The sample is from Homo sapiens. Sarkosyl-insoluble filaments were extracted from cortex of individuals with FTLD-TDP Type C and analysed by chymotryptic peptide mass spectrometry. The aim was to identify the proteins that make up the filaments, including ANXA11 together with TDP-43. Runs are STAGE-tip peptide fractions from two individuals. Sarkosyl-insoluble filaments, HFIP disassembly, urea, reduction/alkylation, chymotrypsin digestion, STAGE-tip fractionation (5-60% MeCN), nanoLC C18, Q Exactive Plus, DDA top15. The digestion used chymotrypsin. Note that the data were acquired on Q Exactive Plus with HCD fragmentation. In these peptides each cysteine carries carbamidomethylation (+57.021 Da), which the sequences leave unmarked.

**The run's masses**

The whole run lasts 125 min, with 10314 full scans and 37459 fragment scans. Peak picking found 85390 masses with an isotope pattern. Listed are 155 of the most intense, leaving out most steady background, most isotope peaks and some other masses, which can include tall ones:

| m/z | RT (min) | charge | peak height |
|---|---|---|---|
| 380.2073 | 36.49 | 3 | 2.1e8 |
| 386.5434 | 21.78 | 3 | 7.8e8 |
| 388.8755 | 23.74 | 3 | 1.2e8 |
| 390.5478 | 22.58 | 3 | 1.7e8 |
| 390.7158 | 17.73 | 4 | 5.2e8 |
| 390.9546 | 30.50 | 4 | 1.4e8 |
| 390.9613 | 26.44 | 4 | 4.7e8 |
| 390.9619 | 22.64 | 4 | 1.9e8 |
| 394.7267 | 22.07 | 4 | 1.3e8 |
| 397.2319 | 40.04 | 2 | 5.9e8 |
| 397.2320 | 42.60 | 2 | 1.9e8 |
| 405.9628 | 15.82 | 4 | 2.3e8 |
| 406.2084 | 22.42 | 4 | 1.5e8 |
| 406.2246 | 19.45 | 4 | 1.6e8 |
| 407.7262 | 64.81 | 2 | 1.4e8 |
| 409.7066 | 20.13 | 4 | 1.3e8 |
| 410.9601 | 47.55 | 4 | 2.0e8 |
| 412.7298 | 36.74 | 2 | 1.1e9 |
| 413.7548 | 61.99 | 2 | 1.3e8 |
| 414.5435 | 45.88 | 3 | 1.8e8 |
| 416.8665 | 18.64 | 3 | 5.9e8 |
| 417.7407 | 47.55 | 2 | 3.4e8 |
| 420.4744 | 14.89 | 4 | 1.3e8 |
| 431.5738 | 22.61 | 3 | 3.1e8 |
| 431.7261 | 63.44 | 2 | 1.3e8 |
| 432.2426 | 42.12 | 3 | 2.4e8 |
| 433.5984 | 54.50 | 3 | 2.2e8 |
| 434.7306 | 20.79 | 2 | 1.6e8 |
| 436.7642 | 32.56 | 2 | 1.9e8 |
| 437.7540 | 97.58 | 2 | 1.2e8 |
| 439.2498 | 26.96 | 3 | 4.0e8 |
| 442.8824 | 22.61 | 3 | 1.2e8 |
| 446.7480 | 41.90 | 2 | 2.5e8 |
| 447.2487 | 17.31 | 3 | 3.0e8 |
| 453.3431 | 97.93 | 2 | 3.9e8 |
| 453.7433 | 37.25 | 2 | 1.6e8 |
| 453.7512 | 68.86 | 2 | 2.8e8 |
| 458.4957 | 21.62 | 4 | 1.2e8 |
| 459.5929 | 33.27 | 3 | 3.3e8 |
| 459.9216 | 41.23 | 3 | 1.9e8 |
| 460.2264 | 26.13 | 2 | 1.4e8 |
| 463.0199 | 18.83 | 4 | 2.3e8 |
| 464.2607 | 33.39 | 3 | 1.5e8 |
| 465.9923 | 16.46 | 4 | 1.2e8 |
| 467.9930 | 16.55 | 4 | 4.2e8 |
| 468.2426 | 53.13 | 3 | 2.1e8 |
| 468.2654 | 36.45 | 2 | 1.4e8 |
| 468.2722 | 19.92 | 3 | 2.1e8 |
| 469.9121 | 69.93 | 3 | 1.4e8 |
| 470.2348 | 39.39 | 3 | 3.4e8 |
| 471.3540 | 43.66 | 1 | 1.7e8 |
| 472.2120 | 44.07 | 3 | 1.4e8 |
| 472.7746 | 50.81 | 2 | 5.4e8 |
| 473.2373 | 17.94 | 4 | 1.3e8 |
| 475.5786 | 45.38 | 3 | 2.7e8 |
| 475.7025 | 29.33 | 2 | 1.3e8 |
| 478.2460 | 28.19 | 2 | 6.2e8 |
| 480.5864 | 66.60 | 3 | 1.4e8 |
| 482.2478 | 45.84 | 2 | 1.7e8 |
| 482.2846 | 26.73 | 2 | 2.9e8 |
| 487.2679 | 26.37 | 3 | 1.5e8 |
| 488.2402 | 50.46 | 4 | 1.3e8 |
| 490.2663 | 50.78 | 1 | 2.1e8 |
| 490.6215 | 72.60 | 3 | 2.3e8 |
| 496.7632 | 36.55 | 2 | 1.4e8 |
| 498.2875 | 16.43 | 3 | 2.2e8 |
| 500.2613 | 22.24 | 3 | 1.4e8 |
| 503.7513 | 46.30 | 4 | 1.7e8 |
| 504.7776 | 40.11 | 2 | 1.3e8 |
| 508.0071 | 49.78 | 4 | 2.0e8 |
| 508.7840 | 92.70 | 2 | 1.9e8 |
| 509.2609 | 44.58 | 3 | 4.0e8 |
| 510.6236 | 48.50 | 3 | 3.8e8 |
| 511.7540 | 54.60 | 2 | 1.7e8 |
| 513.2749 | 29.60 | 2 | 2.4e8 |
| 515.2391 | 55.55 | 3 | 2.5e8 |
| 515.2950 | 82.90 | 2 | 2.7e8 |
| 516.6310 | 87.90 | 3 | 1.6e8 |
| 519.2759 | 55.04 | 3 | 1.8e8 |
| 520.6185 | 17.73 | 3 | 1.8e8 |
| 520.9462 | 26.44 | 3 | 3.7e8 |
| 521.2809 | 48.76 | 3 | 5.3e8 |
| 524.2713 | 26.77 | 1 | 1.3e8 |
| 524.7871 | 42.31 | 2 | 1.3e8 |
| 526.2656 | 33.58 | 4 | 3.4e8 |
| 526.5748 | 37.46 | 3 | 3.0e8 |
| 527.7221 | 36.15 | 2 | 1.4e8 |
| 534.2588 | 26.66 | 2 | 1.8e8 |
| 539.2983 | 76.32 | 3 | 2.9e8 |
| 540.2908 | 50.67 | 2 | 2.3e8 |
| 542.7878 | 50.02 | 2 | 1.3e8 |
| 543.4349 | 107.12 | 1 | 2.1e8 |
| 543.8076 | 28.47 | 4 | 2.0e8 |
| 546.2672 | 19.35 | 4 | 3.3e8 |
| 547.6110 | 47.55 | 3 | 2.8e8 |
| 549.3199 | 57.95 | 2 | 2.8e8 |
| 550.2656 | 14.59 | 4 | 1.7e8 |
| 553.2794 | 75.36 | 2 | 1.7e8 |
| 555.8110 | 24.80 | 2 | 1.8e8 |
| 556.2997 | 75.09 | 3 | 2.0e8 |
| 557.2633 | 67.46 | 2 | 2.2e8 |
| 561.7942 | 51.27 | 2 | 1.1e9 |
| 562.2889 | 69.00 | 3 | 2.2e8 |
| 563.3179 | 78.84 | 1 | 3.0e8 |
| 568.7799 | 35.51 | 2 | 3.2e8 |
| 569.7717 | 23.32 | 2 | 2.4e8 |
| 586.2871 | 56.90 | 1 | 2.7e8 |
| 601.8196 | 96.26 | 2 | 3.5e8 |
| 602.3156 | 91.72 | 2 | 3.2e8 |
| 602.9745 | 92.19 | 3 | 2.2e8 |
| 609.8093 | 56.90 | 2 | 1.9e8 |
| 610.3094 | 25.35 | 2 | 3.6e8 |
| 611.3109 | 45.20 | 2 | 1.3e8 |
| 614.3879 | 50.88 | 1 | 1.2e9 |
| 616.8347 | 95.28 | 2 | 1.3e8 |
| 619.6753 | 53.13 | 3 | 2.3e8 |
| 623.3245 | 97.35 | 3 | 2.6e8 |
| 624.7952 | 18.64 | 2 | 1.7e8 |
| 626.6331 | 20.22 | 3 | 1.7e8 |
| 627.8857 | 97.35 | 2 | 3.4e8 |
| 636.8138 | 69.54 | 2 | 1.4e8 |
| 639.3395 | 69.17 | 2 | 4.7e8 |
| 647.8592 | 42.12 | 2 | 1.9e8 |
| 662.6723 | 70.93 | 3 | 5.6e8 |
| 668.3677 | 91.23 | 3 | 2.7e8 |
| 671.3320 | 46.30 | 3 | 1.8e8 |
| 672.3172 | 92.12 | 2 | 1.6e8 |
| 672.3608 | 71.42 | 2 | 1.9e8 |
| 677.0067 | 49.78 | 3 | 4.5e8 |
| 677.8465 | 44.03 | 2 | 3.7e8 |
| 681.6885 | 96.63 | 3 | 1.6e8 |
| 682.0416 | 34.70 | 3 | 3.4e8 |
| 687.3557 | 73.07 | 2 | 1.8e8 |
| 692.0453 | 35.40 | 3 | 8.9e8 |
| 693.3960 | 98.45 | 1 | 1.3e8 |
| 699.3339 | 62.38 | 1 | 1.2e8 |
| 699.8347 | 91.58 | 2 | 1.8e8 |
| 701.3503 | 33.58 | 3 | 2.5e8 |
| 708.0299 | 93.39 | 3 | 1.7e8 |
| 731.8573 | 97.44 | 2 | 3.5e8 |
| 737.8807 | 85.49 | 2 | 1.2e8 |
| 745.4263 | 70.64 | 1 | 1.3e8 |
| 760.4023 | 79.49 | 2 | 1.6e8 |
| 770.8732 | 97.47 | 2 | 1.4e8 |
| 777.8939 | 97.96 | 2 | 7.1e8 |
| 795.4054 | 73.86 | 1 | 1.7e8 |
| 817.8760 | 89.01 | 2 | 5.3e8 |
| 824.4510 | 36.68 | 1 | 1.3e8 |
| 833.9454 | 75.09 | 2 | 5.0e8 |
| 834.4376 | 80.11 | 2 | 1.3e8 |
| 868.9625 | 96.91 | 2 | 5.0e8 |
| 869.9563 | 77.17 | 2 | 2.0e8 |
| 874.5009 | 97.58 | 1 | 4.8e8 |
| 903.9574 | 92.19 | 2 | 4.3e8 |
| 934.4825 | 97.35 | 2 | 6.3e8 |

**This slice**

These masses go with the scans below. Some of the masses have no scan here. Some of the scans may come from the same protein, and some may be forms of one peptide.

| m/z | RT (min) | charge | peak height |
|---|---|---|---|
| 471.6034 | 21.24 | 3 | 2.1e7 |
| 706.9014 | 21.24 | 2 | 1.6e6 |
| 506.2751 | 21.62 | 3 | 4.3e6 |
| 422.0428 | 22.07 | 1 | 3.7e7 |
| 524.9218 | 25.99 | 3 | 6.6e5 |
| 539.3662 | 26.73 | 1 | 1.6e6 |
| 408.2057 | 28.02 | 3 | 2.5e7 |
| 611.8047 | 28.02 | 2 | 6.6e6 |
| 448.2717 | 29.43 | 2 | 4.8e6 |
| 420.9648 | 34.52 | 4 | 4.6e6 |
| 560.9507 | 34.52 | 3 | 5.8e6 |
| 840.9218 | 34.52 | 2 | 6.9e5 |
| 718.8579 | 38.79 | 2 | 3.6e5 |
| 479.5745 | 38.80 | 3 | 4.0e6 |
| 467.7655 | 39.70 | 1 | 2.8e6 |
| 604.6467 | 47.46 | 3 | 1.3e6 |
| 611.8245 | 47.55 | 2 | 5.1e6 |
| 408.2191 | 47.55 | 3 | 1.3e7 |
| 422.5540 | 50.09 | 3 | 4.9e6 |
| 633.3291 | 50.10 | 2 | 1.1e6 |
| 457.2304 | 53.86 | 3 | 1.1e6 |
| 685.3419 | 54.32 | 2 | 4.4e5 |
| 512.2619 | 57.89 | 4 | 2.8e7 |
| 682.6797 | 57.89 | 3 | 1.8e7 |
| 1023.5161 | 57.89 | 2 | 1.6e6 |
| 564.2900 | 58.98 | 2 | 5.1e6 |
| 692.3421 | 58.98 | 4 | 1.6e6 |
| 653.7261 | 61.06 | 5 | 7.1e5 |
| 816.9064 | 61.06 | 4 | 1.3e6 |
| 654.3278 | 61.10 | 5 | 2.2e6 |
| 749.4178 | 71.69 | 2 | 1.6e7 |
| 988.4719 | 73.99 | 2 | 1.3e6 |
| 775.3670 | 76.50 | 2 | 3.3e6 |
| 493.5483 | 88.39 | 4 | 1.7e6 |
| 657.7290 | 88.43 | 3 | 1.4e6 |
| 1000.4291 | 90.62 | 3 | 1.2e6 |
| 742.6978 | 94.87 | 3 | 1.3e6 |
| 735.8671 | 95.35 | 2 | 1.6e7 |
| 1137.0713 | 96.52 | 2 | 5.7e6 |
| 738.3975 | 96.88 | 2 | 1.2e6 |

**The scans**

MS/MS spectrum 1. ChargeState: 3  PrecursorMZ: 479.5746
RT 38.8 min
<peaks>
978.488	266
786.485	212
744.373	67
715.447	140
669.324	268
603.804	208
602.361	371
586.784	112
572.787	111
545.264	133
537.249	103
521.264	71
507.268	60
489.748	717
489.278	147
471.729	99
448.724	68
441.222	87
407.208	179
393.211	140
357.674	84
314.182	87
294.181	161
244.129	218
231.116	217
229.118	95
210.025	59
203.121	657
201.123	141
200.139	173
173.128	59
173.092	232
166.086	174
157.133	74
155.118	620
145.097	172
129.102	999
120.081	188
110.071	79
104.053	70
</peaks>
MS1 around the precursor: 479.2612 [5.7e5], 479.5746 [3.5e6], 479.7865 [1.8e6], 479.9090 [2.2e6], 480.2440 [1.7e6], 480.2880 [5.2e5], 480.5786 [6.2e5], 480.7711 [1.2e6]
Candidate: VMVEPHRHEGVF
Probability: 99%
From: rRNA 2'-O-methyltransferase fibrillarin (FBL, P22087)
Explained peaks: {"104.053": "immonium M", "110.071": "immonium H", "120.081": "immonium F", "166.086": "y1", "203.121": "a2", "231.116": "b2", "441.222": "y7++", "489.748": "y8++", "545.264": "y9-H2O++", "586.784": "b10++", "603.804": "y10++", "669.324": "y11++", "744.373": "y6", "978.488": "y8"}

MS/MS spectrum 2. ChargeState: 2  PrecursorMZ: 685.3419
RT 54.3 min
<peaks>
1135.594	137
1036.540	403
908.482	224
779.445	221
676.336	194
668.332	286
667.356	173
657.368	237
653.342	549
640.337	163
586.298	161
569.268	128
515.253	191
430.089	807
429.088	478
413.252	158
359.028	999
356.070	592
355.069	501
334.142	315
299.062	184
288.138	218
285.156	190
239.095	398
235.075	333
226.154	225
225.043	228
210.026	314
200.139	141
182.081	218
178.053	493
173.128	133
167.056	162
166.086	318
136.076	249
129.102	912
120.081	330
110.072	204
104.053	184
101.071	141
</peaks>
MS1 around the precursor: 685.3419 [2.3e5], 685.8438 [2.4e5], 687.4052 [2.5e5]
Candidate: M(ox)SVQESLERKF
Probability: 99%
From: Glutamate dehydrogenase 1, mitochondrial (GLUD1, P00367)
Explained peaks: {"101.071": "immonium Q", "104.053": "immonium M", "120.081": "immonium F", "166.086": "y1", "235.075": "b2", "334.142": "b3", "653.342": "p-CH4SO++", "676.336": "p-H2O++", "779.445": "y6", "908.482": "y7", "1036.540": "y8"}

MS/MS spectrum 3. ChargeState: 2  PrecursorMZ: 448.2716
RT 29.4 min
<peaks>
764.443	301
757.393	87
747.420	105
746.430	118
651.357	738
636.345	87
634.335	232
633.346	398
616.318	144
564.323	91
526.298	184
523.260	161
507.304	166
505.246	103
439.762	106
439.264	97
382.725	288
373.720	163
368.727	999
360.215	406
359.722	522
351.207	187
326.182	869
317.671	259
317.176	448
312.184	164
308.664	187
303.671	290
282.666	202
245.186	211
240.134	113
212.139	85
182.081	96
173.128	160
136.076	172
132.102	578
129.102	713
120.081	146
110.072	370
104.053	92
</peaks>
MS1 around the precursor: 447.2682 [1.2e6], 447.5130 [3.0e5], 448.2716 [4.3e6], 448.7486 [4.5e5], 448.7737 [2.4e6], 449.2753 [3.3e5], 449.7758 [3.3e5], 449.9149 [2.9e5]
Candidate: KLQHGSIL
Probability: 99%
From: Glutamate dehydrogenase 1, mitochondrial (GLUD1, P00367) (or a close relative)
Explained peaks: {"110.072": "immonium H", "132.102": "y1", "245.186": "y2", "282.666": "b5++", "317.176": "b6-H2O++", "317.671": "b6-NH3++", "326.182": "b6++", "373.720": "b7-H2O++", "382.725": "b7++", "439.264": "p-H2O++", "439.762": "p-NH3++", "507.304": "b4", "526.298": "y5", "564.323": "b5", "633.346": "b6-H2O", "634.335": "b6-NH3", "636.345": "y6-H2O", "651.357": "b6", "746.430": "b7-H2O", "747.420": "b7-NH3", "764.443": "b7"}

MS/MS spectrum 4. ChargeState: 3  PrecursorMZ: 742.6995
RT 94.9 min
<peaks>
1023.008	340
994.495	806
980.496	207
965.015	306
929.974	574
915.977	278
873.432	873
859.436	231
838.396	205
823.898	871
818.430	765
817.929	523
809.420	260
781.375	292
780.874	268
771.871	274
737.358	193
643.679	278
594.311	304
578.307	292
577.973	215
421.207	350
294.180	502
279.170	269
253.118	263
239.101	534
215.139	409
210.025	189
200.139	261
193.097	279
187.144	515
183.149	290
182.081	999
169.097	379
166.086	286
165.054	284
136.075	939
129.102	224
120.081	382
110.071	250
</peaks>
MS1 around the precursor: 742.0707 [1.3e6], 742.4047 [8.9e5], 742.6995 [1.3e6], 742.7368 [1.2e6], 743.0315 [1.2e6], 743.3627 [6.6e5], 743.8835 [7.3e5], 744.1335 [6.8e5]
Candidate: SLSFPIRRDDGSWEVIEGY
Probability: 90%
From: Glutamate dehydrogenase 1, mitochondrial (GLUD1, P00367) (or a close relative)
Explained peaks: {"120.081": "immonium F", "136.075": "immonium Y", "182.081": "y1", "239.101": "y2", "594.311": "b10++", "823.898": "b14++", "873.432": "b15++", "929.974": "b16++", "994.495": "b17++", "1023.008": "b18++"}

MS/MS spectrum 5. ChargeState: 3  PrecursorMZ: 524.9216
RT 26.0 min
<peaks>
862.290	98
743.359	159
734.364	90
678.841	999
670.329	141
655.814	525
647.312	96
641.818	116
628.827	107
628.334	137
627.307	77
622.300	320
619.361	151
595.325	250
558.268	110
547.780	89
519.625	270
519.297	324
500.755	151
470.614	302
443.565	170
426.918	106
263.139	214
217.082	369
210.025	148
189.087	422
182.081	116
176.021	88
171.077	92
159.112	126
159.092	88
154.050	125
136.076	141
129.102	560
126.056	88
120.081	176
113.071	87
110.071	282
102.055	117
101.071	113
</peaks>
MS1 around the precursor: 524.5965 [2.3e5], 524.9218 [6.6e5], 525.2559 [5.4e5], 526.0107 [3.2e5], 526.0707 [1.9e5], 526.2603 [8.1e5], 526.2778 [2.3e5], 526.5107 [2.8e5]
Candidate: SELQN(deam)RGSRHSGPF
Probability: 98%
From: DnaJ homolog subfamily B member 2 (DNAJB2, P25686)
Explained peaks: {"101.071": "immonium Q", "102.055": "immonium E", "110.071": "immonium H", "120.081": "immonium F", "189.087": "a2", "217.082": "b2", "263.139": "y2", "500.755": "y9++", "558.268": "y10++", "622.300": "y11++", "627.307": "b11++", "655.814": "b12++", "670.329": "y12-NH3++", "678.841": "y12++", "734.364": "y13-H2O++", "743.359": "y13++"}

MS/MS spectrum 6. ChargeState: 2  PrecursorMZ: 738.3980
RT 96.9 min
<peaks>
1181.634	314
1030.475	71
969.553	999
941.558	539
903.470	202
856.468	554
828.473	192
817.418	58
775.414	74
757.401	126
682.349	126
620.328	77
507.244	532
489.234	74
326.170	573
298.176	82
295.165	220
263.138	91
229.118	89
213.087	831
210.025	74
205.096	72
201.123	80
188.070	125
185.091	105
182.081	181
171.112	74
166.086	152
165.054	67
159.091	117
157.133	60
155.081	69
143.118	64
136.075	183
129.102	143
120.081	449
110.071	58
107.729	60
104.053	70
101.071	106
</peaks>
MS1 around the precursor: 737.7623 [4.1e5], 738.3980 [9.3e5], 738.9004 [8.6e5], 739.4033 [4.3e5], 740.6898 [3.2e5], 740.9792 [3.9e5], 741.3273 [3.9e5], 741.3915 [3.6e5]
Candidate: LERNIMVIPDLY
Probability: 90%
From: Glutamate dehydrogenase 1, mitochondrial (GLUD1, P00367)
Explained peaks: {"104.053": "immonium M", "136.075": "immonium Y", "182.081": "y1", "185.091": "int(PD-CO)", "201.123": "int(DL-CO)", "213.087": "int(PD)", "229.118": "int(DL)", "295.165": "y2", "326.170": "int(IPD)", "489.234": "y4-H2O", "507.244": "y4", "620.328": "y5", "757.401": "b6", "828.473": "a7", "856.468": "b7", "941.558": "a8", "969.553": "b8", "1181.634": "b10"}

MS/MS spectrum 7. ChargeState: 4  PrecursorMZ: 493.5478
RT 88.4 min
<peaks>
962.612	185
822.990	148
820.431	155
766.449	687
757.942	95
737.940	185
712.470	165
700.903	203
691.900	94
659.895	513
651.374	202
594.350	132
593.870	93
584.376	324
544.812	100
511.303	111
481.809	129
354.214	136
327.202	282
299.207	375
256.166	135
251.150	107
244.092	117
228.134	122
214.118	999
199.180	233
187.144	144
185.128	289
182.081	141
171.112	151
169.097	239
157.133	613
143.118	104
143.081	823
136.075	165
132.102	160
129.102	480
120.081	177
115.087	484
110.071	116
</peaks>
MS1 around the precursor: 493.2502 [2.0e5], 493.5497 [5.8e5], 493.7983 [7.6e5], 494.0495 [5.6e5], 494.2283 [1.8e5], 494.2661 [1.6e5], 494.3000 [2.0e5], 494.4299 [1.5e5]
Candidate: AAAILGGVDQIHIKPGAKVL
Probability: 99%
From: rRNA 2'-O-methyltransferase fibrillarin (FBL, P22087)
Explained peaks: {"110.071": "immonium H", "115.087": "a2", "132.102": "y1", "143.081": "b2", "143.118": "int(LG-CO)", "157.133": "int(AI-CO)", "171.112": "int(LG)", "185.128": "int(AI)", "214.118": "b3", "228.134": "int(LGG)", "244.092": "int(DQ)", "251.150": "int(IH)", "256.166": "int(AAI)", "299.207": "a4", "327.202": "b4", "354.214": "int(KPGA)", "481.809": "y9++", "511.303": "y15+++", "584.376": "y6", "593.870": "y11-NH3++", "659.895": "y12++", "712.470": "y7", "737.940": "y14++", "757.942": "y15-NH3++", "766.449": "y15++", "822.990": "y16++", "962.612": "y9"}

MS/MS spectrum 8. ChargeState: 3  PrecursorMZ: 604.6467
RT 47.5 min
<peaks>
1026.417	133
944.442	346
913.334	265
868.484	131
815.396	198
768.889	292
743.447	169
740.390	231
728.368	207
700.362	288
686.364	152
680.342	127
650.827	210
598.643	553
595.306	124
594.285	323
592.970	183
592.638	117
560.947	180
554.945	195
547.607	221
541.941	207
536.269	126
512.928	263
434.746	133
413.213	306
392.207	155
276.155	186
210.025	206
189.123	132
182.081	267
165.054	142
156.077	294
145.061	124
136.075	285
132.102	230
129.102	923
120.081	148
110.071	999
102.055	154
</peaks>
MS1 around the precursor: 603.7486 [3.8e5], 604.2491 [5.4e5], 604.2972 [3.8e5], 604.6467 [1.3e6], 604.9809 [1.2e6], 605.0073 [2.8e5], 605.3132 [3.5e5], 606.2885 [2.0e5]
Candidate: QDRISGASEKDIVHSGL
Probability: 99%
From: Glutamate dehydrogenase 1, mitochondrial (GLUD1, P00367)
Explained peaks: {"102.055": "immonium E", "110.071": "immonium H", "132.102": "y1", "145.061": "int(SG)", "189.123": "y2", "276.155": "y3", "413.213": "y4", "434.746": "y8++", "594.285": "b11++", "598.643": "p-H2O+++", "650.827": "b12++", "700.362": "b13++", "728.368": "b7", "740.390": "y7", "768.889": "b14++", "815.396": "b8", "868.484": "y8", "944.442": "b9"}

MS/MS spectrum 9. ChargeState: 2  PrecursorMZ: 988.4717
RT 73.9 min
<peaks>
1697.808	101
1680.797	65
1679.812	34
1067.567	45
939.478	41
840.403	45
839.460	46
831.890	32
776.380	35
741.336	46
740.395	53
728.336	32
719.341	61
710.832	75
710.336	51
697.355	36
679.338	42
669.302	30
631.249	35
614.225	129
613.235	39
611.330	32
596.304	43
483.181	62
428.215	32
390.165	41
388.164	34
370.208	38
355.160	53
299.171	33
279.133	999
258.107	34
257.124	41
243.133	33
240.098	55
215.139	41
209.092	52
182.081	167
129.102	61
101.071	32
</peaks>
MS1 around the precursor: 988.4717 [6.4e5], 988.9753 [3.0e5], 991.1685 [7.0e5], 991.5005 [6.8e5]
Candidate: QQENMKPQEQLTLEPY
Probability: 90%
From: rRNA 2'-O-methyltransferase fibrillarin (FBL, P22087)
Explained peaks: {"101.071": "a1", "182.081": "y1", "215.139": "int(LT)", "240.098": "b2-NH3", "243.133": "int(LE)", "257.124": "b2", "258.107": "int(QE)", "279.133": "y2", "355.160": "int(PQE)", "390.165": "y3-H2O", "483.181": "b4-NH3", "596.304": "int(PQEQL)", "613.235": "b5-H2O", "614.225": "b5-NH3", "631.249": "b5", "719.341": "b12-H2O++", "741.336": "b6-H2O", "776.380": "b13-NH3++", "840.403": "b14-H2O++", "1679.812": "b14-H2O", "1680.797": "b14-NH3", "1697.808": "b14"}

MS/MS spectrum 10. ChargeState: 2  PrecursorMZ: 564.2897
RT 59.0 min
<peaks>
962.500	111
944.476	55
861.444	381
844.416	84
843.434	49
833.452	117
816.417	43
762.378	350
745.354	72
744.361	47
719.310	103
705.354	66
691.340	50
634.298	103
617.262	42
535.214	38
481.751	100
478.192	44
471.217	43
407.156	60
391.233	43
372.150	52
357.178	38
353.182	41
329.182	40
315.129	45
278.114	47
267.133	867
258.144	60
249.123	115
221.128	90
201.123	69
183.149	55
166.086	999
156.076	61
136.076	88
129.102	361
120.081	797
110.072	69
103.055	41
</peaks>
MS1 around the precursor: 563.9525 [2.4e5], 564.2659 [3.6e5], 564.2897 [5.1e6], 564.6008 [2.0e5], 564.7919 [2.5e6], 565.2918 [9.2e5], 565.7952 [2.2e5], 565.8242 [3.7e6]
Candidate: KVYNEAGVTF
Probability: 99%
From: Glutamate dehydrogenase 1, mitochondrial (GLUD1, P00367)
Explained peaks: {"120.081": "immonium F", "136.076": "immonium Y", "166.086": "y1", "201.123": "int(VT)", "249.123": "y2-H2O", "258.144": "int(GVT)", "267.133": "y2", "278.114": "int(YN)", "315.129": "int(NEA)", "329.182": "int(AGVT)", "353.182": "b6++", "357.178": "int(EAGV)", "372.150": "int(NEAG)", "391.233": "b3", "407.156": "int(YNE)", "478.192": "int(YNEA)", "481.751": "b9++", "705.354": "b6", "744.361": "b7-H2O", "745.354": "b7-NH3", "762.378": "b7", "833.452": "a8", "843.434": "b8-H2O", "844.416": "b8-NH3", "861.444": "b8", "944.476": "b9-H2O", "962.500": "b9"}

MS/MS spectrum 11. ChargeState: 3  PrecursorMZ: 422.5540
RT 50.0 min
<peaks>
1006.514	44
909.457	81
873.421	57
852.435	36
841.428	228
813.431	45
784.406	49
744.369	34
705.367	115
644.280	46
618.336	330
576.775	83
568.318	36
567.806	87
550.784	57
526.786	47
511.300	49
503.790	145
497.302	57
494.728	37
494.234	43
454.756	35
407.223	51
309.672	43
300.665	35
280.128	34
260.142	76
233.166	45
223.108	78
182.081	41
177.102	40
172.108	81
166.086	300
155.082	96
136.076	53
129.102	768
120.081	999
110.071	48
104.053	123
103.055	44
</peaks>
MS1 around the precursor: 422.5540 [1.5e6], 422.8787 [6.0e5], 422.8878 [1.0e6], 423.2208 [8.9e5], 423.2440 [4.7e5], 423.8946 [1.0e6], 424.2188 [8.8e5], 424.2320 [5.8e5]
Candidate: MKPGFSPR(me2)GGGF
Probability: 85%
Could also be: something unlisted (confidence 15%)
From: rRNA 2'-O-methyltransferase fibrillarin (FBL, P22087)
Explained peaks: {"104.053": "immonium M", "120.081": "immonium F", "155.082": "int(PG)", "166.086": "y1", "223.108": "y2", "260.142": "b2", "280.128": "y3", "309.672": "y6++", "550.784": "b11++", "567.806": "y11++", "618.336": "y6", "705.367": "y7", "852.435": "y8", "909.457": "y9", "1006.514": "y10"}

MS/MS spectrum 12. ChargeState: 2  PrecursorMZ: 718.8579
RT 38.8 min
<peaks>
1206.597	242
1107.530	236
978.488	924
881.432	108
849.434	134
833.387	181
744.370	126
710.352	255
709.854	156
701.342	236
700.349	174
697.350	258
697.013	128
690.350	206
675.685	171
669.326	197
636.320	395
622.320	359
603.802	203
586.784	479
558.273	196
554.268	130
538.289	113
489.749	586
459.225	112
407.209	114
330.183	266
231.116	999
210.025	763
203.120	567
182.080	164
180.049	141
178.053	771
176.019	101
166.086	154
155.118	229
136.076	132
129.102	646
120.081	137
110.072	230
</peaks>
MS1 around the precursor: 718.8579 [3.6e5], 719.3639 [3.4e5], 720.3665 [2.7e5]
Same neutral mass as scan 1, at another charge and at about the same time. Recurring here: that scan's b2, b10++, y1, y6, y8, y8++, y10++ and y11++.
Candidate: VMVEPHRHEGVF
Probability: 99%
From: rRNA 2'-O-methyltransferase fibrillarin (FBL, P22087)
Explained peaks: {"110.072": "immonium H", "120.081": "immonium F", "166.086": "y1", "203.120": "a2", "231.116": "b2", "330.183": "b3", "459.225": "b4", "489.749": "y8++", "554.268": "y9++", "558.273": "b9++", "586.784": "b10++", "603.802": "y10++", "636.320": "b11++", "669.326": "y11++", "709.854": "p-H2O++", "710.352": "p-H2O++ M+1", "744.370": "y6", "849.434": "b7", "881.432": "y7", "978.488": "y8", "1107.530": "y9", "1206.597": "y10"}

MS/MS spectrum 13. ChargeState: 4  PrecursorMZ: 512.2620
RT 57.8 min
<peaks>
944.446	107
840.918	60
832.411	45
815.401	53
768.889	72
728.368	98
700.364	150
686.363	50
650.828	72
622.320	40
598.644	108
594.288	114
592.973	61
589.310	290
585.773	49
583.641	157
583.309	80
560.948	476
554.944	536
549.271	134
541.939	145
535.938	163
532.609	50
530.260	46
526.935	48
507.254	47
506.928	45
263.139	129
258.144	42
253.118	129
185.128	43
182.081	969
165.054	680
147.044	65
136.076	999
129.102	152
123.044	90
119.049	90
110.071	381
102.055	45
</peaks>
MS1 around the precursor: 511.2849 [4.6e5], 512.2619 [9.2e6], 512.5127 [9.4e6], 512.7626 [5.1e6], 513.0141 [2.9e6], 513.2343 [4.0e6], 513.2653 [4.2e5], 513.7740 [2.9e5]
Compared with scan 8, the neutral mass is about 234.10 Da heavier. The peaks in common include scan 8's b7, b8, b9, b11++, b12++, b13++ and b14++.
Candidate: QDRISGASEKDIVHSGLAY
Probability: 99%
From: Glutamate dehydrogenase 1, mitochondrial (GLUD1, P00367)
Explained peaks: {"102.055": "immonium E", "110.071": "immonium H", "136.076": "immonium Y", "182.081": "y1", "185.128": "int(LA)", "253.118": "y2", "258.144": "int(EK)", "541.939": "b15+++", "560.948": "b16+++", "585.773": "b11-NH3++", "594.288": "b11++", "598.644": "b17+++", "622.320": "b18+++", "650.828": "b12++", "700.364": "b13++", "728.368": "b7", "768.889": "b14++", "815.401": "b8", "832.411": "b16-NH3++", "840.918": "b16++", "944.446": "b9"}

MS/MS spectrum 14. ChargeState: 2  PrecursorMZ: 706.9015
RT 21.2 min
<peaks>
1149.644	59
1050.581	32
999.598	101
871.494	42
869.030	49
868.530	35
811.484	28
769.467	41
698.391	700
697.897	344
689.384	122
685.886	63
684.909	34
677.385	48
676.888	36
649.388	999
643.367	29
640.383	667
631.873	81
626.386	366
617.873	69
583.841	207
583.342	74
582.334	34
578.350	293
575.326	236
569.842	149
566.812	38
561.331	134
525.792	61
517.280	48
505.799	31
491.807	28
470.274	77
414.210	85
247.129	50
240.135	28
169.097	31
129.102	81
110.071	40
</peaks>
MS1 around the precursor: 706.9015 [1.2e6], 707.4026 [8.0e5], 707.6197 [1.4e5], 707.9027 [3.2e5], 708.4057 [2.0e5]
Candidate: GAERKIRQAGVID
Probability: 99%
From: Cold shock domain-containing protein E1 (CSDE1, O75534)
Explained peaks: {"247.129": "y2", "414.210": "b4", "470.274": "b8++", "505.799": "b9++", "525.792": "b10-NH3++", "569.842": "y10-NH3++", "575.326": "b11-NH3++", "578.350": "y10++", "583.841": "b11++", "631.873": "b12-NH3++", "640.383": "b12++", "697.897": "p-H2O++", "698.391": "p-NH3++", "811.484": "b7", "871.494": "y8", "999.598": "y9", "1050.581": "b10-NH3", "1149.644": "b11-NH3"}

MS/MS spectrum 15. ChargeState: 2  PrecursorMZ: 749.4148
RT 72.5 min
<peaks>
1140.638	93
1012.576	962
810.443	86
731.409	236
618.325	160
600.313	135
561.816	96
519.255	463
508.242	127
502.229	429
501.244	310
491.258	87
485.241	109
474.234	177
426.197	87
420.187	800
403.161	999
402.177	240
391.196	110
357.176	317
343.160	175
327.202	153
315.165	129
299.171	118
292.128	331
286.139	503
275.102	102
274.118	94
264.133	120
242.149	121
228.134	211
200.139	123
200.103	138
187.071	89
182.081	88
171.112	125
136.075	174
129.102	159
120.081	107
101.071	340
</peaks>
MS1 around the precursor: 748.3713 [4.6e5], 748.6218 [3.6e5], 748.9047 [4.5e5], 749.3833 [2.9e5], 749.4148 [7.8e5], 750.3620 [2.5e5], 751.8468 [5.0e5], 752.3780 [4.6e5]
Candidate: ADVAQPDQTRIVAL via the M+1 peak
Probability: 70%
Could also be: something unlisted (confidence 30%)
From: rRNA 2'-O-methyltransferase fibrillarin (FBL, P22087), if the peptide is right
Explained peaks: {"101.071": "immonium Q", "187.071": "b2", "286.139": "b3", "299.171": "int(VAQ)", "357.176": "b4", "501.244": "int(DQTR)", "561.816": "y10-H2O++", "1012.576": "y9", "1140.638": "y10"}

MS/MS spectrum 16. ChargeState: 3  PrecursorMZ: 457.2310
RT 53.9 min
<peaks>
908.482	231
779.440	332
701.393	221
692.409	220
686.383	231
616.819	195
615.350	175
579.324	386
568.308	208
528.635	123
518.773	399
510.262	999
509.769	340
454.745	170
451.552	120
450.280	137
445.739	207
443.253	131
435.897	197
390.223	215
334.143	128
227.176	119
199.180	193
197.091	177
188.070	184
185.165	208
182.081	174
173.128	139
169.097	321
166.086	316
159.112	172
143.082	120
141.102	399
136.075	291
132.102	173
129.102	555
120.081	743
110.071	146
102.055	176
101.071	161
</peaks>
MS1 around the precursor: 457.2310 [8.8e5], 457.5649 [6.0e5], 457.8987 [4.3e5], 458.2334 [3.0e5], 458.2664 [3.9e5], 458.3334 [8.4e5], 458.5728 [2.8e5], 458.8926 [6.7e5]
The same neutral mass as scan 2, at another charge and at about the same time. Recurring here: scan 2's b3, y1, y6 and y7.
Candidate: M(ox)SVQESLERKF
Probability: 99%
From: Glutamate dehydrogenase 1, mitochondrial (GLUD1, P00367)
Explained peaks: {"101.071": "immonium Q", "102.055": "immonium E", "120.081": "immonium F", "166.086": "y1", "334.143": "b3", "390.223": "y6++", "435.897": "p-CH4SO+++", "445.739": "y7-H2O++", "450.280": "y3", "451.552": "p-NH3+++", "454.745": "y7++", "509.769": "y8-H2O++", "510.262": "y8-NH3++", "518.773": "y8++", "568.308": "y9++", "579.324": "y4", "692.409": "y5", "779.440": "y6", "908.482": "y7"}

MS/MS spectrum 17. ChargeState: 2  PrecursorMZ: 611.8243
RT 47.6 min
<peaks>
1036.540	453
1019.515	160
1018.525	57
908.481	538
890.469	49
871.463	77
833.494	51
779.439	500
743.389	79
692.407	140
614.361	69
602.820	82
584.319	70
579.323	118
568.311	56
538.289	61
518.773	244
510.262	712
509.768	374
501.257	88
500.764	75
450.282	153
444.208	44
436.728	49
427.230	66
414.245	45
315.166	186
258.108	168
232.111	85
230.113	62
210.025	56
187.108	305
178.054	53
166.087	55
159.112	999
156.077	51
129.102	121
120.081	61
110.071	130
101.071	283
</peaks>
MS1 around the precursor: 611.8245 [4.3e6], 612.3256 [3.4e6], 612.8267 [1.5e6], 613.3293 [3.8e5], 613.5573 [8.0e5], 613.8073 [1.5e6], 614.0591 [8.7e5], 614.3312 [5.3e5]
Against scan 2, the neutral mass is about 147.04 Da lighter. Shared peaks include scan 2's y1, y6, y7 and y8. Shifted by that mass: that scan's b3 to 187.108 (b2 here).
Candidate: SVQESLERKF
Probability: 99%
From: Glutamate dehydrogenase 1, mitochondrial (GLUD1, P00367) (or a close relative)
Explained peaks: {"101.071": "immonium Q", "120.081": "immonium F", "159.112": "a2", "166.087": "y1", "187.108": "b2", "230.113": "int(QE-CO)", "258.108": "int(QE)", "315.166": "b3", "414.245": "int(ERK)", "444.208": "b4", "450.282": "y3", "509.768": "y8-H2O++", "510.262": "y8-NH3++", "518.773": "y8++", "568.311": "y9++", "579.323": "y4", "602.820": "p-H2O++", "692.407": "y5", "779.439": "y6", "890.469": "y7-H2O", "908.481": "y7", "1018.525": "y8-H2O", "1019.515": "y8-NH3", "1036.540": "y8"}

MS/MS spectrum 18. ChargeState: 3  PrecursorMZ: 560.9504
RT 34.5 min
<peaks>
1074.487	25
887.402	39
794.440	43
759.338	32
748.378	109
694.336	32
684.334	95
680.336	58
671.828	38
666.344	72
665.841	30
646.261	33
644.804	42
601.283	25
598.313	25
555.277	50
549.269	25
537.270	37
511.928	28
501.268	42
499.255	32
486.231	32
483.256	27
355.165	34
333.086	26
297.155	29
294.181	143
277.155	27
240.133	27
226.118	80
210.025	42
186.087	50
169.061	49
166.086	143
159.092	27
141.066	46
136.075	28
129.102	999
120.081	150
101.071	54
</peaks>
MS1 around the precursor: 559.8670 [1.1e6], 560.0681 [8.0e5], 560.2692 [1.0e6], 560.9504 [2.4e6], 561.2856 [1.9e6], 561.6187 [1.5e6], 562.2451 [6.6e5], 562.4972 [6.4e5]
Candidate: ANKGDCLQKGESVKF
Probability: 99%
From: Cold shock domain-containing protein E1 (CSDE1, O75534)
Explained peaks: {"101.071": "immonium Q", "120.081": "immonium F", "166.086": "y1", "169.061": "b2-NH3", "186.087": "b2", "277.155": "y2-NH3", "294.181": "y2", "297.155": "b3-NH3", "333.086": "int(GDC)", "486.231": "b5", "499.255": "y13+++", "537.270": "y14+++", "555.277": "p-NH3+++", "598.313": "y10++", "601.283": "b11++", "644.804": "b12++", "646.261": "b6", "666.344": "y6", "684.334": "y12++", "694.336": "b13++", "748.378": "y13++", "759.338": "b7", "794.440": "y7", "887.402": "b8"}

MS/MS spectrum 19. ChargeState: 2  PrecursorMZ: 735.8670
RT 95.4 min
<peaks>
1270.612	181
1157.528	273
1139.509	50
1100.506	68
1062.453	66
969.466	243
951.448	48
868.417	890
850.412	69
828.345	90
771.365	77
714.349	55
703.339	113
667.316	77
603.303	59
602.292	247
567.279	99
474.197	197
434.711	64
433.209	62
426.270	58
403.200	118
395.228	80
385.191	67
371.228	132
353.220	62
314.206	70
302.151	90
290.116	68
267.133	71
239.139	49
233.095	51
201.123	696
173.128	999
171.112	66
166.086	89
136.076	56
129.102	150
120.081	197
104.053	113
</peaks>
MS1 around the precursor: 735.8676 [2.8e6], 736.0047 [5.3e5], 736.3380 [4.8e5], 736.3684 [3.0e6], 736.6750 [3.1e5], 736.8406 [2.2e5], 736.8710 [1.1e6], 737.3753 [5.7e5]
Candidate: SILGMTPGFGDKTF
Probability: 99%
From: Glutamate dehydrogenase 1, mitochondrial (GLUD1, P00367)
Explained peaks: {"104.053": "immonium M", "120.081": "immonium F", "166.086": "y1", "171.112": "int(LG)", "173.128": "a2", "201.123": "b2", "233.095": "int(MT)", "267.133": "y2", "290.116": "int(GMT)", "302.151": "int(LGM)", "314.206": "b3", "353.220": "b4-H2O", "371.228": "b4", "395.228": "y3", "403.200": "int(LGMT)", "434.711": "y8++", "474.197": "int(PGFGD)", "567.279": "y5", "602.292": "int(PGFGDK)", "714.349": "y6", "771.365": "y7", "850.412": "y8-H2O", "868.417": "y8", "951.448": "y9-H2O", "969.466": "y9", "1100.506": "y10", "1139.509": "y11-H2O", "1157.528": "y11", "1270.612": "y12"}

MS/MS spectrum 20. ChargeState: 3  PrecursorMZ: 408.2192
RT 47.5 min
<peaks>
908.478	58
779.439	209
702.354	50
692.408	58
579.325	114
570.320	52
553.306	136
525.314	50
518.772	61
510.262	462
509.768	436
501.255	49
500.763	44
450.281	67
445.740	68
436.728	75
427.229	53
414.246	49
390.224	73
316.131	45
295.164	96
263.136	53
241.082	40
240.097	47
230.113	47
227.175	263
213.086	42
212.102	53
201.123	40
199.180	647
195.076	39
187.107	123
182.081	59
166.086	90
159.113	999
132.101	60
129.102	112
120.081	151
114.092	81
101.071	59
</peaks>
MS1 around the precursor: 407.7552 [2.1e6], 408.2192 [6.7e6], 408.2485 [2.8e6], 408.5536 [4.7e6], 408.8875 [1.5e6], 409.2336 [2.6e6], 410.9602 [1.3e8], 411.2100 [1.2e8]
The same neutral mass as scan 17, in a different charge state and at about the same time. Shared peaks include scan 17's b2, y1, y3, y4, y5, y6, y7 and y8++.
Candidate: SVQESLERKF
Probability: 99%
From: Glutamate dehydrogenase 1, mitochondrial (GLUD1, P00367) (or a close relative)
Explained peaks: {"101.071": "immonium Q", "120.081": "immonium F", "159.113": "a2", "166.086": "y1", "187.107": "b2", "201.123": "int(SL)", "390.224": "y6++", "414.246": "int(ERK)", "445.740": "y7-H2O++", "450.281": "y3", "509.768": "y8-H2O++", "510.262": "y8-NH3++", "518.772": "y8++", "579.325": "y4", "692.408": "y5", "779.439": "y6", "908.478": "y7"}

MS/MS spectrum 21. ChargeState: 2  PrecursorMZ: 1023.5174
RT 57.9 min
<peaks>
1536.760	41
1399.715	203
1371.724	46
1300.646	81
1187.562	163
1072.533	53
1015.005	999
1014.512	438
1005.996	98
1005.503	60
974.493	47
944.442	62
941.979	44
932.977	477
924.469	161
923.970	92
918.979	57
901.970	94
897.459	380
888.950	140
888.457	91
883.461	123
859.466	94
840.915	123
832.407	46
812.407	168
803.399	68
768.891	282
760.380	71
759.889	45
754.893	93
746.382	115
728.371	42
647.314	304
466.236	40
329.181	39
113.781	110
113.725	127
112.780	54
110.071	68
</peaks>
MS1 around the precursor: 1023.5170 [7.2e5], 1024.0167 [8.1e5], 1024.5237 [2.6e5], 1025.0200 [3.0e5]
The same neutral mass as scan 13, at another charge and at about the same time. The peaks in common include that scan's b7, b9, b14++ and b16++.
Candidate: QDRISGASEKDIVHSGLAY
Probability: 99%
From: Glutamate dehydrogenase 1, mitochondrial (GLUD1, P00367)
Explained peaks: {"110.071": "immonium H", "329.181": "int(ISGA)", "647.314": "y6", "728.371": "b7", "746.382": "y7", "759.889": "b14-H2O++", "760.380": "b14-NH3++", "768.891": "b14++", "803.399": "b15-H2O++", "812.407": "b15++", "832.407": "b16-NH3++", "840.915": "b16++", "859.466": "y8", "888.457": "b17-H2O++", "888.950": "b17-NH3++", "897.459": "b17++", "901.970": "y17++", "923.970": "b18-H2O++", "924.469": "b18-NH3++", "932.977": "b18++", "944.442": "b9", "974.493": "y9", "1014.512": "p-H2O++", "1015.005": "p-NH3++", "1072.533": "b10", "1187.562": "b11", "1300.646": "b12", "1371.724": "a13", "1399.715": "b13", "1536.760": "b14"}

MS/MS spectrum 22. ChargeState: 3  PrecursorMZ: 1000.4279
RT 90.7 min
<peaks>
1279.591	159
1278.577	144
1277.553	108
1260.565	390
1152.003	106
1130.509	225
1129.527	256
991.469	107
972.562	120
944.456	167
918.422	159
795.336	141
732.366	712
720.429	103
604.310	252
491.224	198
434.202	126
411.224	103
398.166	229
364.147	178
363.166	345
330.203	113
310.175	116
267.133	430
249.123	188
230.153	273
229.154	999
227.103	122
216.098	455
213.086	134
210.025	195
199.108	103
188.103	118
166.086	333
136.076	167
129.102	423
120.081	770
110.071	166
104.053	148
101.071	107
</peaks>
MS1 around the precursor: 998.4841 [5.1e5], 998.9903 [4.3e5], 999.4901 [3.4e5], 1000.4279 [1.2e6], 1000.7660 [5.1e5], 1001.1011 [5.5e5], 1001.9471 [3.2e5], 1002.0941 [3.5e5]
Candidate: none found

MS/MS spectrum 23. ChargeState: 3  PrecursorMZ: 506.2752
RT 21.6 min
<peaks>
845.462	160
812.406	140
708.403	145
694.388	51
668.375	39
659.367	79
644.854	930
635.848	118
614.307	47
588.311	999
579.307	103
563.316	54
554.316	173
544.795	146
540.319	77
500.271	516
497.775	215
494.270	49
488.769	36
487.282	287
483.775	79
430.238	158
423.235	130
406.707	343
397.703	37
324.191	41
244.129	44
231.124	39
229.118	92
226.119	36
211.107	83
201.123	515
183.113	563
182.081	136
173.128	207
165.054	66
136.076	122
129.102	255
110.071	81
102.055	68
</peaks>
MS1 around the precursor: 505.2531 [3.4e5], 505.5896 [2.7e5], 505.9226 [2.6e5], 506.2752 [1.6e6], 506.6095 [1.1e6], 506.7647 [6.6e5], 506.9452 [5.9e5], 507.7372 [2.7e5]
Candidate: EVLSDKHKREIY
Probability: 99%
From: DnaJ homolog subfamily B member 2 (DNAJB2, P25686)
Explained peaks: {"102.055": "a1", "110.071": "immonium H", "136.076": "immonium Y", "182.081": "y1", "201.123": "a2", "211.107": "b2-H2O", "229.118": "b2", "244.129": "int(DK)", "324.191": "b3-H2O", "423.235": "y6++", "430.238": "y10+++", "487.282": "y7++", "500.271": "p-H2O+++", "544.795": "y8++", "579.307": "y9-H2O++", "588.311": "y9++", "635.848": "y10-H2O++", "644.854": "y10++", "659.367": "b11-H2O++", "668.375": "b11++", "694.388": "y11++", "708.403": "y5", "845.462": "y6"}

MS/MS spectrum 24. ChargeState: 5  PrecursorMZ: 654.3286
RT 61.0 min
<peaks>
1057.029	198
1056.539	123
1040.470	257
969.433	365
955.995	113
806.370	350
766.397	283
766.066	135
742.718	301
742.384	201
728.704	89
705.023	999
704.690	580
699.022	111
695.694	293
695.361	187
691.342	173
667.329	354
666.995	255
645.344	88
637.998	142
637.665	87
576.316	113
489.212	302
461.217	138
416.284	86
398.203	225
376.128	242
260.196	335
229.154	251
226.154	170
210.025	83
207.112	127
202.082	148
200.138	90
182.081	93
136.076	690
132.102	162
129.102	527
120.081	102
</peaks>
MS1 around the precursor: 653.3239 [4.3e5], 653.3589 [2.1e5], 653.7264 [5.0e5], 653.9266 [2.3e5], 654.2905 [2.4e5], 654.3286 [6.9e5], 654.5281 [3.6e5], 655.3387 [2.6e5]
Candidate: SNPKTTSPNKGKEKEAEDGIIAYDDCGVKL via the M+3 peak
Probability: 85%
Could also be: something unlisted (confidence 15%)
From: Cold shock domain-containing protein E1 (CSDE1, O75534)
Explained peaks: {"132.102": "y1", "136.076": "immonium Y", "202.082": "b2", "226.154": "int(PK)", "260.196": "y2", "398.203": "b8-H2O++", "416.284": "y4", "576.316": "y5", "666.995": "b19+++", "667.329": "b19+++ M+1", "691.342": "y6", "704.690": "b20+++", "705.023": "b20+++ M+1", "742.384": "b21+++", "742.718": "b21+++ M+1", "766.066": "b22+++", "766.397": "b22+++ M+1", "806.370": "y7", "969.433": "y8", "1040.470": "y9", "1056.539": "b20++"}

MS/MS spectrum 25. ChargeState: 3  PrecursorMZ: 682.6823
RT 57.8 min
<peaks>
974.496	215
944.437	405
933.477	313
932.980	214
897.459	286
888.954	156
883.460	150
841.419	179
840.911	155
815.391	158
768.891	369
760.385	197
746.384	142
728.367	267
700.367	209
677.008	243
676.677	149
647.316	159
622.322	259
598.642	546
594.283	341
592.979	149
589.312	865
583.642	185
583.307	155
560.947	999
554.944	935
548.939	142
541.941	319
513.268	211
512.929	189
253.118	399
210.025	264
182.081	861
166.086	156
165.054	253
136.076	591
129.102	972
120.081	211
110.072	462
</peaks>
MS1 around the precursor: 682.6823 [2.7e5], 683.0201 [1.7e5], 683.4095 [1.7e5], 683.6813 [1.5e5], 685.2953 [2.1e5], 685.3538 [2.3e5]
The same neutral mass as scan 21, at another charge and at about the same time. The peaks in common include that scan's b9, b14++, b16++, b17++, b18++, y6, y7 and y9.
Candidate: QDRISGASEKDIVHSGLAY
Probability: 99%
From: Glutamate dehydrogenase 1, mitochondrial (GLUD1, P00367)
Explained peaks: {"110.072": "immonium H", "136.076": "immonium Y", "182.081": "y1", "253.118": "y2", "594.283": "b11++", "647.316": "y6", "676.677": "p-H2O+++", "677.008": "p-NH3+++", "700.367": "b13++", "728.367": "b7", "746.384": "y7", "760.385": "b14-NH3++", "768.891": "b14++", "815.391": "b8", "840.911": "b16++", "841.419": "b16++ M+1", "888.954": "b17-NH3++", "897.459": "b17++", "932.980": "b18++", "933.477": "b18++ M+1", "944.437": "b9", "974.496": "y9"}

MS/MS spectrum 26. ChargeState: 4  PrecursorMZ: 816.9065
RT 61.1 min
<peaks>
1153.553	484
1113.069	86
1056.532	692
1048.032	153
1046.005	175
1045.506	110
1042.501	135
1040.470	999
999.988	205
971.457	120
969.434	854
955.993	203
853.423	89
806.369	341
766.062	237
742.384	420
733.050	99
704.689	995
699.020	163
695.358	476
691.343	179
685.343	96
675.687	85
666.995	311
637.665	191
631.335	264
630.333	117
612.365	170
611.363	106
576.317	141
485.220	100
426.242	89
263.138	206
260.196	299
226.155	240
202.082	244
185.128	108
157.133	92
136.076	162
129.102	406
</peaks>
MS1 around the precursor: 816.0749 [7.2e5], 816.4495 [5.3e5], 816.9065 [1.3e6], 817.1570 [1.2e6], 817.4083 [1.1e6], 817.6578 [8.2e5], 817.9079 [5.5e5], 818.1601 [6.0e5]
Candidate: SNPKTTSPNKGKEKEAEDGIIAYDDCGVKL
Probability: 90%
From: Cold shock domain-containing protein E1 (CSDE1, O75534)
Explained peaks: {"136.076": "immonium Y", "157.133": "int(IA-CO)", "185.128": "int(IA)", "202.082": "b2", "226.155": "int(PK)", "260.196": "y2", "485.220": "y8++", "576.317": "y5", "666.995": "b19+++", "691.343": "y6", "704.689": "b20+++", "742.384": "b21+++", "766.062": "b22+++", "806.369": "y7", "969.434": "y8", "999.988": "b19++", "1040.470": "y9", "1056.532": "b20++", "1113.069": "b21++", "1153.553": "y10"}

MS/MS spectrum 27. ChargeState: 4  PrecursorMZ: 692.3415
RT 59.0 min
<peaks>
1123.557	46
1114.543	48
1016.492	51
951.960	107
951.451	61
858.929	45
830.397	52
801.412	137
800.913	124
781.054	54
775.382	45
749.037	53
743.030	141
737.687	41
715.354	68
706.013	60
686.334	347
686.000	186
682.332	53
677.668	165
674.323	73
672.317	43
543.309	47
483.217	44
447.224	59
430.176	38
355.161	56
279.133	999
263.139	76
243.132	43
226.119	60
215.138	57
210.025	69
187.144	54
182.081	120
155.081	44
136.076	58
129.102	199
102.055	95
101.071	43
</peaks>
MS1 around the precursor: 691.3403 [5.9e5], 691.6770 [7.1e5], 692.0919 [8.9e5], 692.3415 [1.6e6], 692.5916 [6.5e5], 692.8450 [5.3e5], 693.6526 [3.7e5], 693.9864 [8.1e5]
Candidate: ASEVKKMQQENM(ox)KPQEQLTLEPY via the M+1 peak
Probability: 45%
Could also be: ASEVKKM(ox)QQENMKPQEQLTLEPY via the M+1 peak (confidence 40%); something unlisted (confidence 15%)
The doubt is over which residue is modified.
From: rRNA 2'-O-methyltransferase fibrillarin (FBL, P22087)
Explained peaks for the leading candidate: {"101.071": "immonium Q", "102.055": "immonium E", "136.076": "immonium Y", "182.081": "y1", "279.133": "y2", "355.161": "int(PQE)", "483.217": "int(PQEQ)", "677.668": "b17+++", "715.354": "b18+++", "749.037": "b19+++", "951.960": "b16++", "1114.543": "b19-NH3++"}

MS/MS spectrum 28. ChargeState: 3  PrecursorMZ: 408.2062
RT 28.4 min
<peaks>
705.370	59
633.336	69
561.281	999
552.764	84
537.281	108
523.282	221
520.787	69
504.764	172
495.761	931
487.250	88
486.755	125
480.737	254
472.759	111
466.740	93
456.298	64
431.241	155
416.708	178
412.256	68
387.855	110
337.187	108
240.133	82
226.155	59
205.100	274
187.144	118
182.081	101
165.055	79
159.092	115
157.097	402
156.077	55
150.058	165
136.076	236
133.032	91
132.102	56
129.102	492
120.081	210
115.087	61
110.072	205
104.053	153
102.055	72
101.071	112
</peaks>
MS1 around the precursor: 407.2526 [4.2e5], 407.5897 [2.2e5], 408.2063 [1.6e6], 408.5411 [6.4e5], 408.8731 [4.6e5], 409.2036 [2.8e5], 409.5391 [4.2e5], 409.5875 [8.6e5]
Candidate: TMERSARQIM
Probability: 99%
From: Glutamate dehydrogenase 1, mitochondrial (GLUD1, P00367) (or a close relative)
Explained peaks: {"101.071": "immonium Q", "102.055": "immonium E", "104.053": "immonium M", "150.058": "y1", "205.100": "a2", "416.708": "b7++", "431.241": "y7++", "480.737": "b8++", "486.755": "y8-H2O++", "487.250": "y8-NH3++", "495.761": "y8++", "537.281": "b9++", "552.764": "y9-NH3++", "561.281": "y9++", "705.370": "y6"}

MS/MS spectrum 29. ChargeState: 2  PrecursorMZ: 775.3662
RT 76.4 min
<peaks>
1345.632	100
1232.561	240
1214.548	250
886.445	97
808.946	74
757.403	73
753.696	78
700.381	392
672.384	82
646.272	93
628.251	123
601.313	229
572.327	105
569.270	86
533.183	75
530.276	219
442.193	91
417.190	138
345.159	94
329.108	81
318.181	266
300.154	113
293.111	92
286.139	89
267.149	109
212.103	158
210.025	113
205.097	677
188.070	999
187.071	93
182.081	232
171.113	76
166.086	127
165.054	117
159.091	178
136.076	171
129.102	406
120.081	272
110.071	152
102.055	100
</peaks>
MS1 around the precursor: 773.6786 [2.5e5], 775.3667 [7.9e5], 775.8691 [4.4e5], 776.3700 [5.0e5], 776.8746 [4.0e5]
Candidate: GAKCIAVGESDGSIW
Probability: 99%
From: Glutamate dehydrogenase 1, mitochondrial (GLUD1, P00367) (or a close relative)
Explained peaks: {"102.055": "immonium E", "159.091": "immonium W", "171.113": "int(AV)", "187.071": "int(GE)", "205.097": "y1", "286.139": "int(VGE)", "318.181": "y2", "345.159": "int(CIA)", "417.190": "b4", "530.276": "b5", "601.313": "b6", "672.384": "a7", "700.381": "b7", "757.403": "b8", "886.445": "b9", "1214.548": "b13-H2O", "1232.561": "b13", "1345.632": "b14"}

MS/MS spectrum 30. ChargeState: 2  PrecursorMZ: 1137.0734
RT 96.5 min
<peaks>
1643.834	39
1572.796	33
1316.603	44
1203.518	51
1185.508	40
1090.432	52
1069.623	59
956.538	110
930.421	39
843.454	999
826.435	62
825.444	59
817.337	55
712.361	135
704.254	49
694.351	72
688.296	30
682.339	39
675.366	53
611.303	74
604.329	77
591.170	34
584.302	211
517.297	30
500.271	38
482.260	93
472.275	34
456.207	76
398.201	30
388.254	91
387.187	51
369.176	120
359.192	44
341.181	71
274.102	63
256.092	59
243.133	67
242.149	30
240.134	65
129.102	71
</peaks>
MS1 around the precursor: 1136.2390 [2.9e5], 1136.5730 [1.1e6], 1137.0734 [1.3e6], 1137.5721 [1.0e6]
Candidate: EGSILEADCDILIPAASEKQL via the M+1 peak
Probability: 99%
From: Glutamate dehydrogenase 1, mitochondrial (GLUD1, P00367)
Explained peaks: {"240.134": "int(PAA)", "242.149": "y2-H2O", "243.133": "y2-NH3", "256.092": "b3-H2O", "274.102": "b3", "359.192": "a4", "369.176": "b4-H2O", "387.187": "b4", "388.254": "y3", "456.207": "int(PAASE)", "472.275": "a5", "482.260": "b5-H2O", "500.271": "b5", "517.297": "y4", "584.302": "int(PAASEK)", "604.329": "y5", "611.303": "b6-H2O", "675.366": "y6", "682.339": "b7-H2O", "825.444": "y8-H2O", "826.435": "y8-NH3", "843.454": "y8", "956.538": "y9", "1069.623": "y10", "1090.432": "b10", "1185.508": "b11-H2O", "1203.518": "b11", "1316.603": "b12", "1572.796": "y14", "1643.834": "y15"}

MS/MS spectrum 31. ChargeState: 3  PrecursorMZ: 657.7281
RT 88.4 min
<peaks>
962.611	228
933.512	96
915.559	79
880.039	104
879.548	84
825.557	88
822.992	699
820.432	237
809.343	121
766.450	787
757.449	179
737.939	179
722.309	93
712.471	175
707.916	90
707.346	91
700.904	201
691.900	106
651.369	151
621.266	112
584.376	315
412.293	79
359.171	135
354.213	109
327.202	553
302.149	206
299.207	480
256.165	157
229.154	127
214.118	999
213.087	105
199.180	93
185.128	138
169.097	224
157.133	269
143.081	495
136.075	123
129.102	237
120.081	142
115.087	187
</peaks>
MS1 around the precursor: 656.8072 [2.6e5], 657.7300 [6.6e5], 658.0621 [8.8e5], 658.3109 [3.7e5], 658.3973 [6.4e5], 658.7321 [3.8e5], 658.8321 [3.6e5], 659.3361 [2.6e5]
Same neutral mass as scan 7, at another charge and at about the same time. Recurring here: that scan's b3, b4, y6, y7, y9, y14++, y15++ and y16++.
Candidate: AAAILGGVDQIHIKPGAKVL
Probability: 90%
From: rRNA 2'-O-methyltransferase fibrillarin (FBL, P22087)
Explained peaks: {"115.087": "a2", "143.081": "b2", "157.133": "int(AI-CO)", "185.128": "int(AI)", "214.118": "b3", "256.165": "int(AAI)", "299.207": "a4", "327.202": "b4", "354.213": "int(KPGA)", "412.293": "y4-H2O", "584.376": "y6", "712.471": "y7", "737.939": "y14++", "757.449": "y15-H2O++", "766.450": "y15++", "822.992": "y16++", "825.557": "y8", "962.611": "y9"}

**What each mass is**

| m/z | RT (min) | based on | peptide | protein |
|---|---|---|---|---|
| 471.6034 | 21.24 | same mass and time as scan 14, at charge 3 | GAERKIRQAGVID | CSDE1 |
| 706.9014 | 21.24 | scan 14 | GAERKIRQAGVID | CSDE1 |
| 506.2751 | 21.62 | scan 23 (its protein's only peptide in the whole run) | EVLSDKHKREIY | DNAJB2 (rests on one peptide) |
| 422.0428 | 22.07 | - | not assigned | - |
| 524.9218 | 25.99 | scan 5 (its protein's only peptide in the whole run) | SELQN(deam)RGSRHSGPF | DNAJB2 (rests on one peptide) |
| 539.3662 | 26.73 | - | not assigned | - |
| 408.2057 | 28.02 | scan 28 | TMERSARQIM | GLUD1 (or a close relative) |
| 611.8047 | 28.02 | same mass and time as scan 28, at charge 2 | TMERSARQIM | GLUD1 (or a close relative) |
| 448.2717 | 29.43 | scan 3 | KLQHGSIL | GLUD1 (or a close relative) |
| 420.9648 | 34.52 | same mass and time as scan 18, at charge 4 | ANKGDCLQKGESVKF | CSDE1 |
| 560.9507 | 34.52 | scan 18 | ANKGDCLQKGESVKF | CSDE1 |
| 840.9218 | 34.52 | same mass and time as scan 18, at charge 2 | ANKGDCLQKGESVKF | CSDE1 |
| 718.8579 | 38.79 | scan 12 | VMVEPHRHEGVF | FBL |
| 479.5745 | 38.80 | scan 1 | VMVEPHRHEGVF | FBL |
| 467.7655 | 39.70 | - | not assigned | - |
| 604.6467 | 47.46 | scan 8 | QDRISGASEKDIVHSGL | GLUD1 |
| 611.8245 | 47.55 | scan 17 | SVQESLERKF | GLUD1 (or a close relative) |
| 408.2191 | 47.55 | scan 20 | SVQESLERKF | GLUD1 (or a close relative) |
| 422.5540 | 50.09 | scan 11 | MKPGFSPR(me2)GGGF | FBL |
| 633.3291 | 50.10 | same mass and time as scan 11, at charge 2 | MKPGFSPR(me2)GGGF | FBL |
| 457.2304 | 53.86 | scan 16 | M(ox)SVQESLERKF | GLUD1 |
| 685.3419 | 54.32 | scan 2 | M(ox)SVQESLERKF | GLUD1 |
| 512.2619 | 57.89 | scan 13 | QDRISGASEKDIVHSGLAY | GLUD1 |
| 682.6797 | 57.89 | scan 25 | QDRISGASEKDIVHSGLAY | GLUD1 |
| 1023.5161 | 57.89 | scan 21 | QDRISGASEKDIVHSGLAY | GLUD1 |
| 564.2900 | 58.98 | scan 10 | KVYNEAGVTF | GLUD1 |
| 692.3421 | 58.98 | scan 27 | ASEVKKMQQENM(ox)KPQEQLTLEPY via the M+1 peak (site uncertain) | FBL |
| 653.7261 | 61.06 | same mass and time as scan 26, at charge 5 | SNPKTTSPNKGKEKEAEDGIIAYDDCGVKL | CSDE1 |
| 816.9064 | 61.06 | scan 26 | SNPKTTSPNKGKEKEAEDGIIAYDDCGVKL | CSDE1 |
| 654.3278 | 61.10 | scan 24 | SNPKTTSPNKGKEKEAEDGIIAYDDCGVKL via the M+3 peak | CSDE1 |
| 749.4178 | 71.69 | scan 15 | ADVAQPDQTRIVAL via the M+1 peak (uncertain) | FBL, if the peptide is right |
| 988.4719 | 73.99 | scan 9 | QQENMKPQEQLTLEPY | FBL |
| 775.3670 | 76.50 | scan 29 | GAKCIAVGESDGSIW | GLUD1 (or a close relative) |
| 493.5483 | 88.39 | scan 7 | AAAILGGVDQIHIKPGAKVL | FBL |
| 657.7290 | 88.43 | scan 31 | AAAILGGVDQIHIKPGAKVL | FBL |
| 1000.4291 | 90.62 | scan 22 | not assigned | - |
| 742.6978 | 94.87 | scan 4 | SLSFPIRRDDGSWEVIEGY | GLUD1 (or a close relative) |
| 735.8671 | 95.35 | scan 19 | SILGMTPGFGDKTF | GLUD1 |
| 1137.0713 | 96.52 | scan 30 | EGSILEADCDILIPAASEKQL via the M+1 peak | GLUD1 |
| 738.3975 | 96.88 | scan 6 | LERNIMVIPDLY | GLUD1 |

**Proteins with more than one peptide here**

- Scans 1, 7, 9, 11, 12, 27 and 31: 5 peptides of rRNA 2'-O-methyltransferase fibrillarin (FBL, P22087). These scans cover residues 1-12, 86-97, 145-164 and 280-302 of its 321 residues. Scan 15 may belong here too.
- Scans 2, 3, 4, 6, 8, 10, 13, 16, 17, 19, 20, 21, 25, 28, 29 and 30: 12 peptides of Glutamate dehydrogenase 1, mitochondrial (GLUD1, P00367). These scans cover residues 117-135, 291-304, 324-338, 352-359, 368-388, 418-429, 468-478, 494-522 and 548-557 of its 558 residues. 5 of the peptides could also come from a close relative.
- Scans 5 and 23: 2 peptides of DnaJ homolog subfamily B member 2 (DNAJB2, P25686). These scans cover residues 54-65 and 124-137 of its 324 residues.
- Scans 14, 18, 24 and 26: 3 peptides of Cold shock domain-containing protein E1 (CSDE1, O75534). These scans cover residues 439-468, 640-654 and 786-798 of its 798 residues.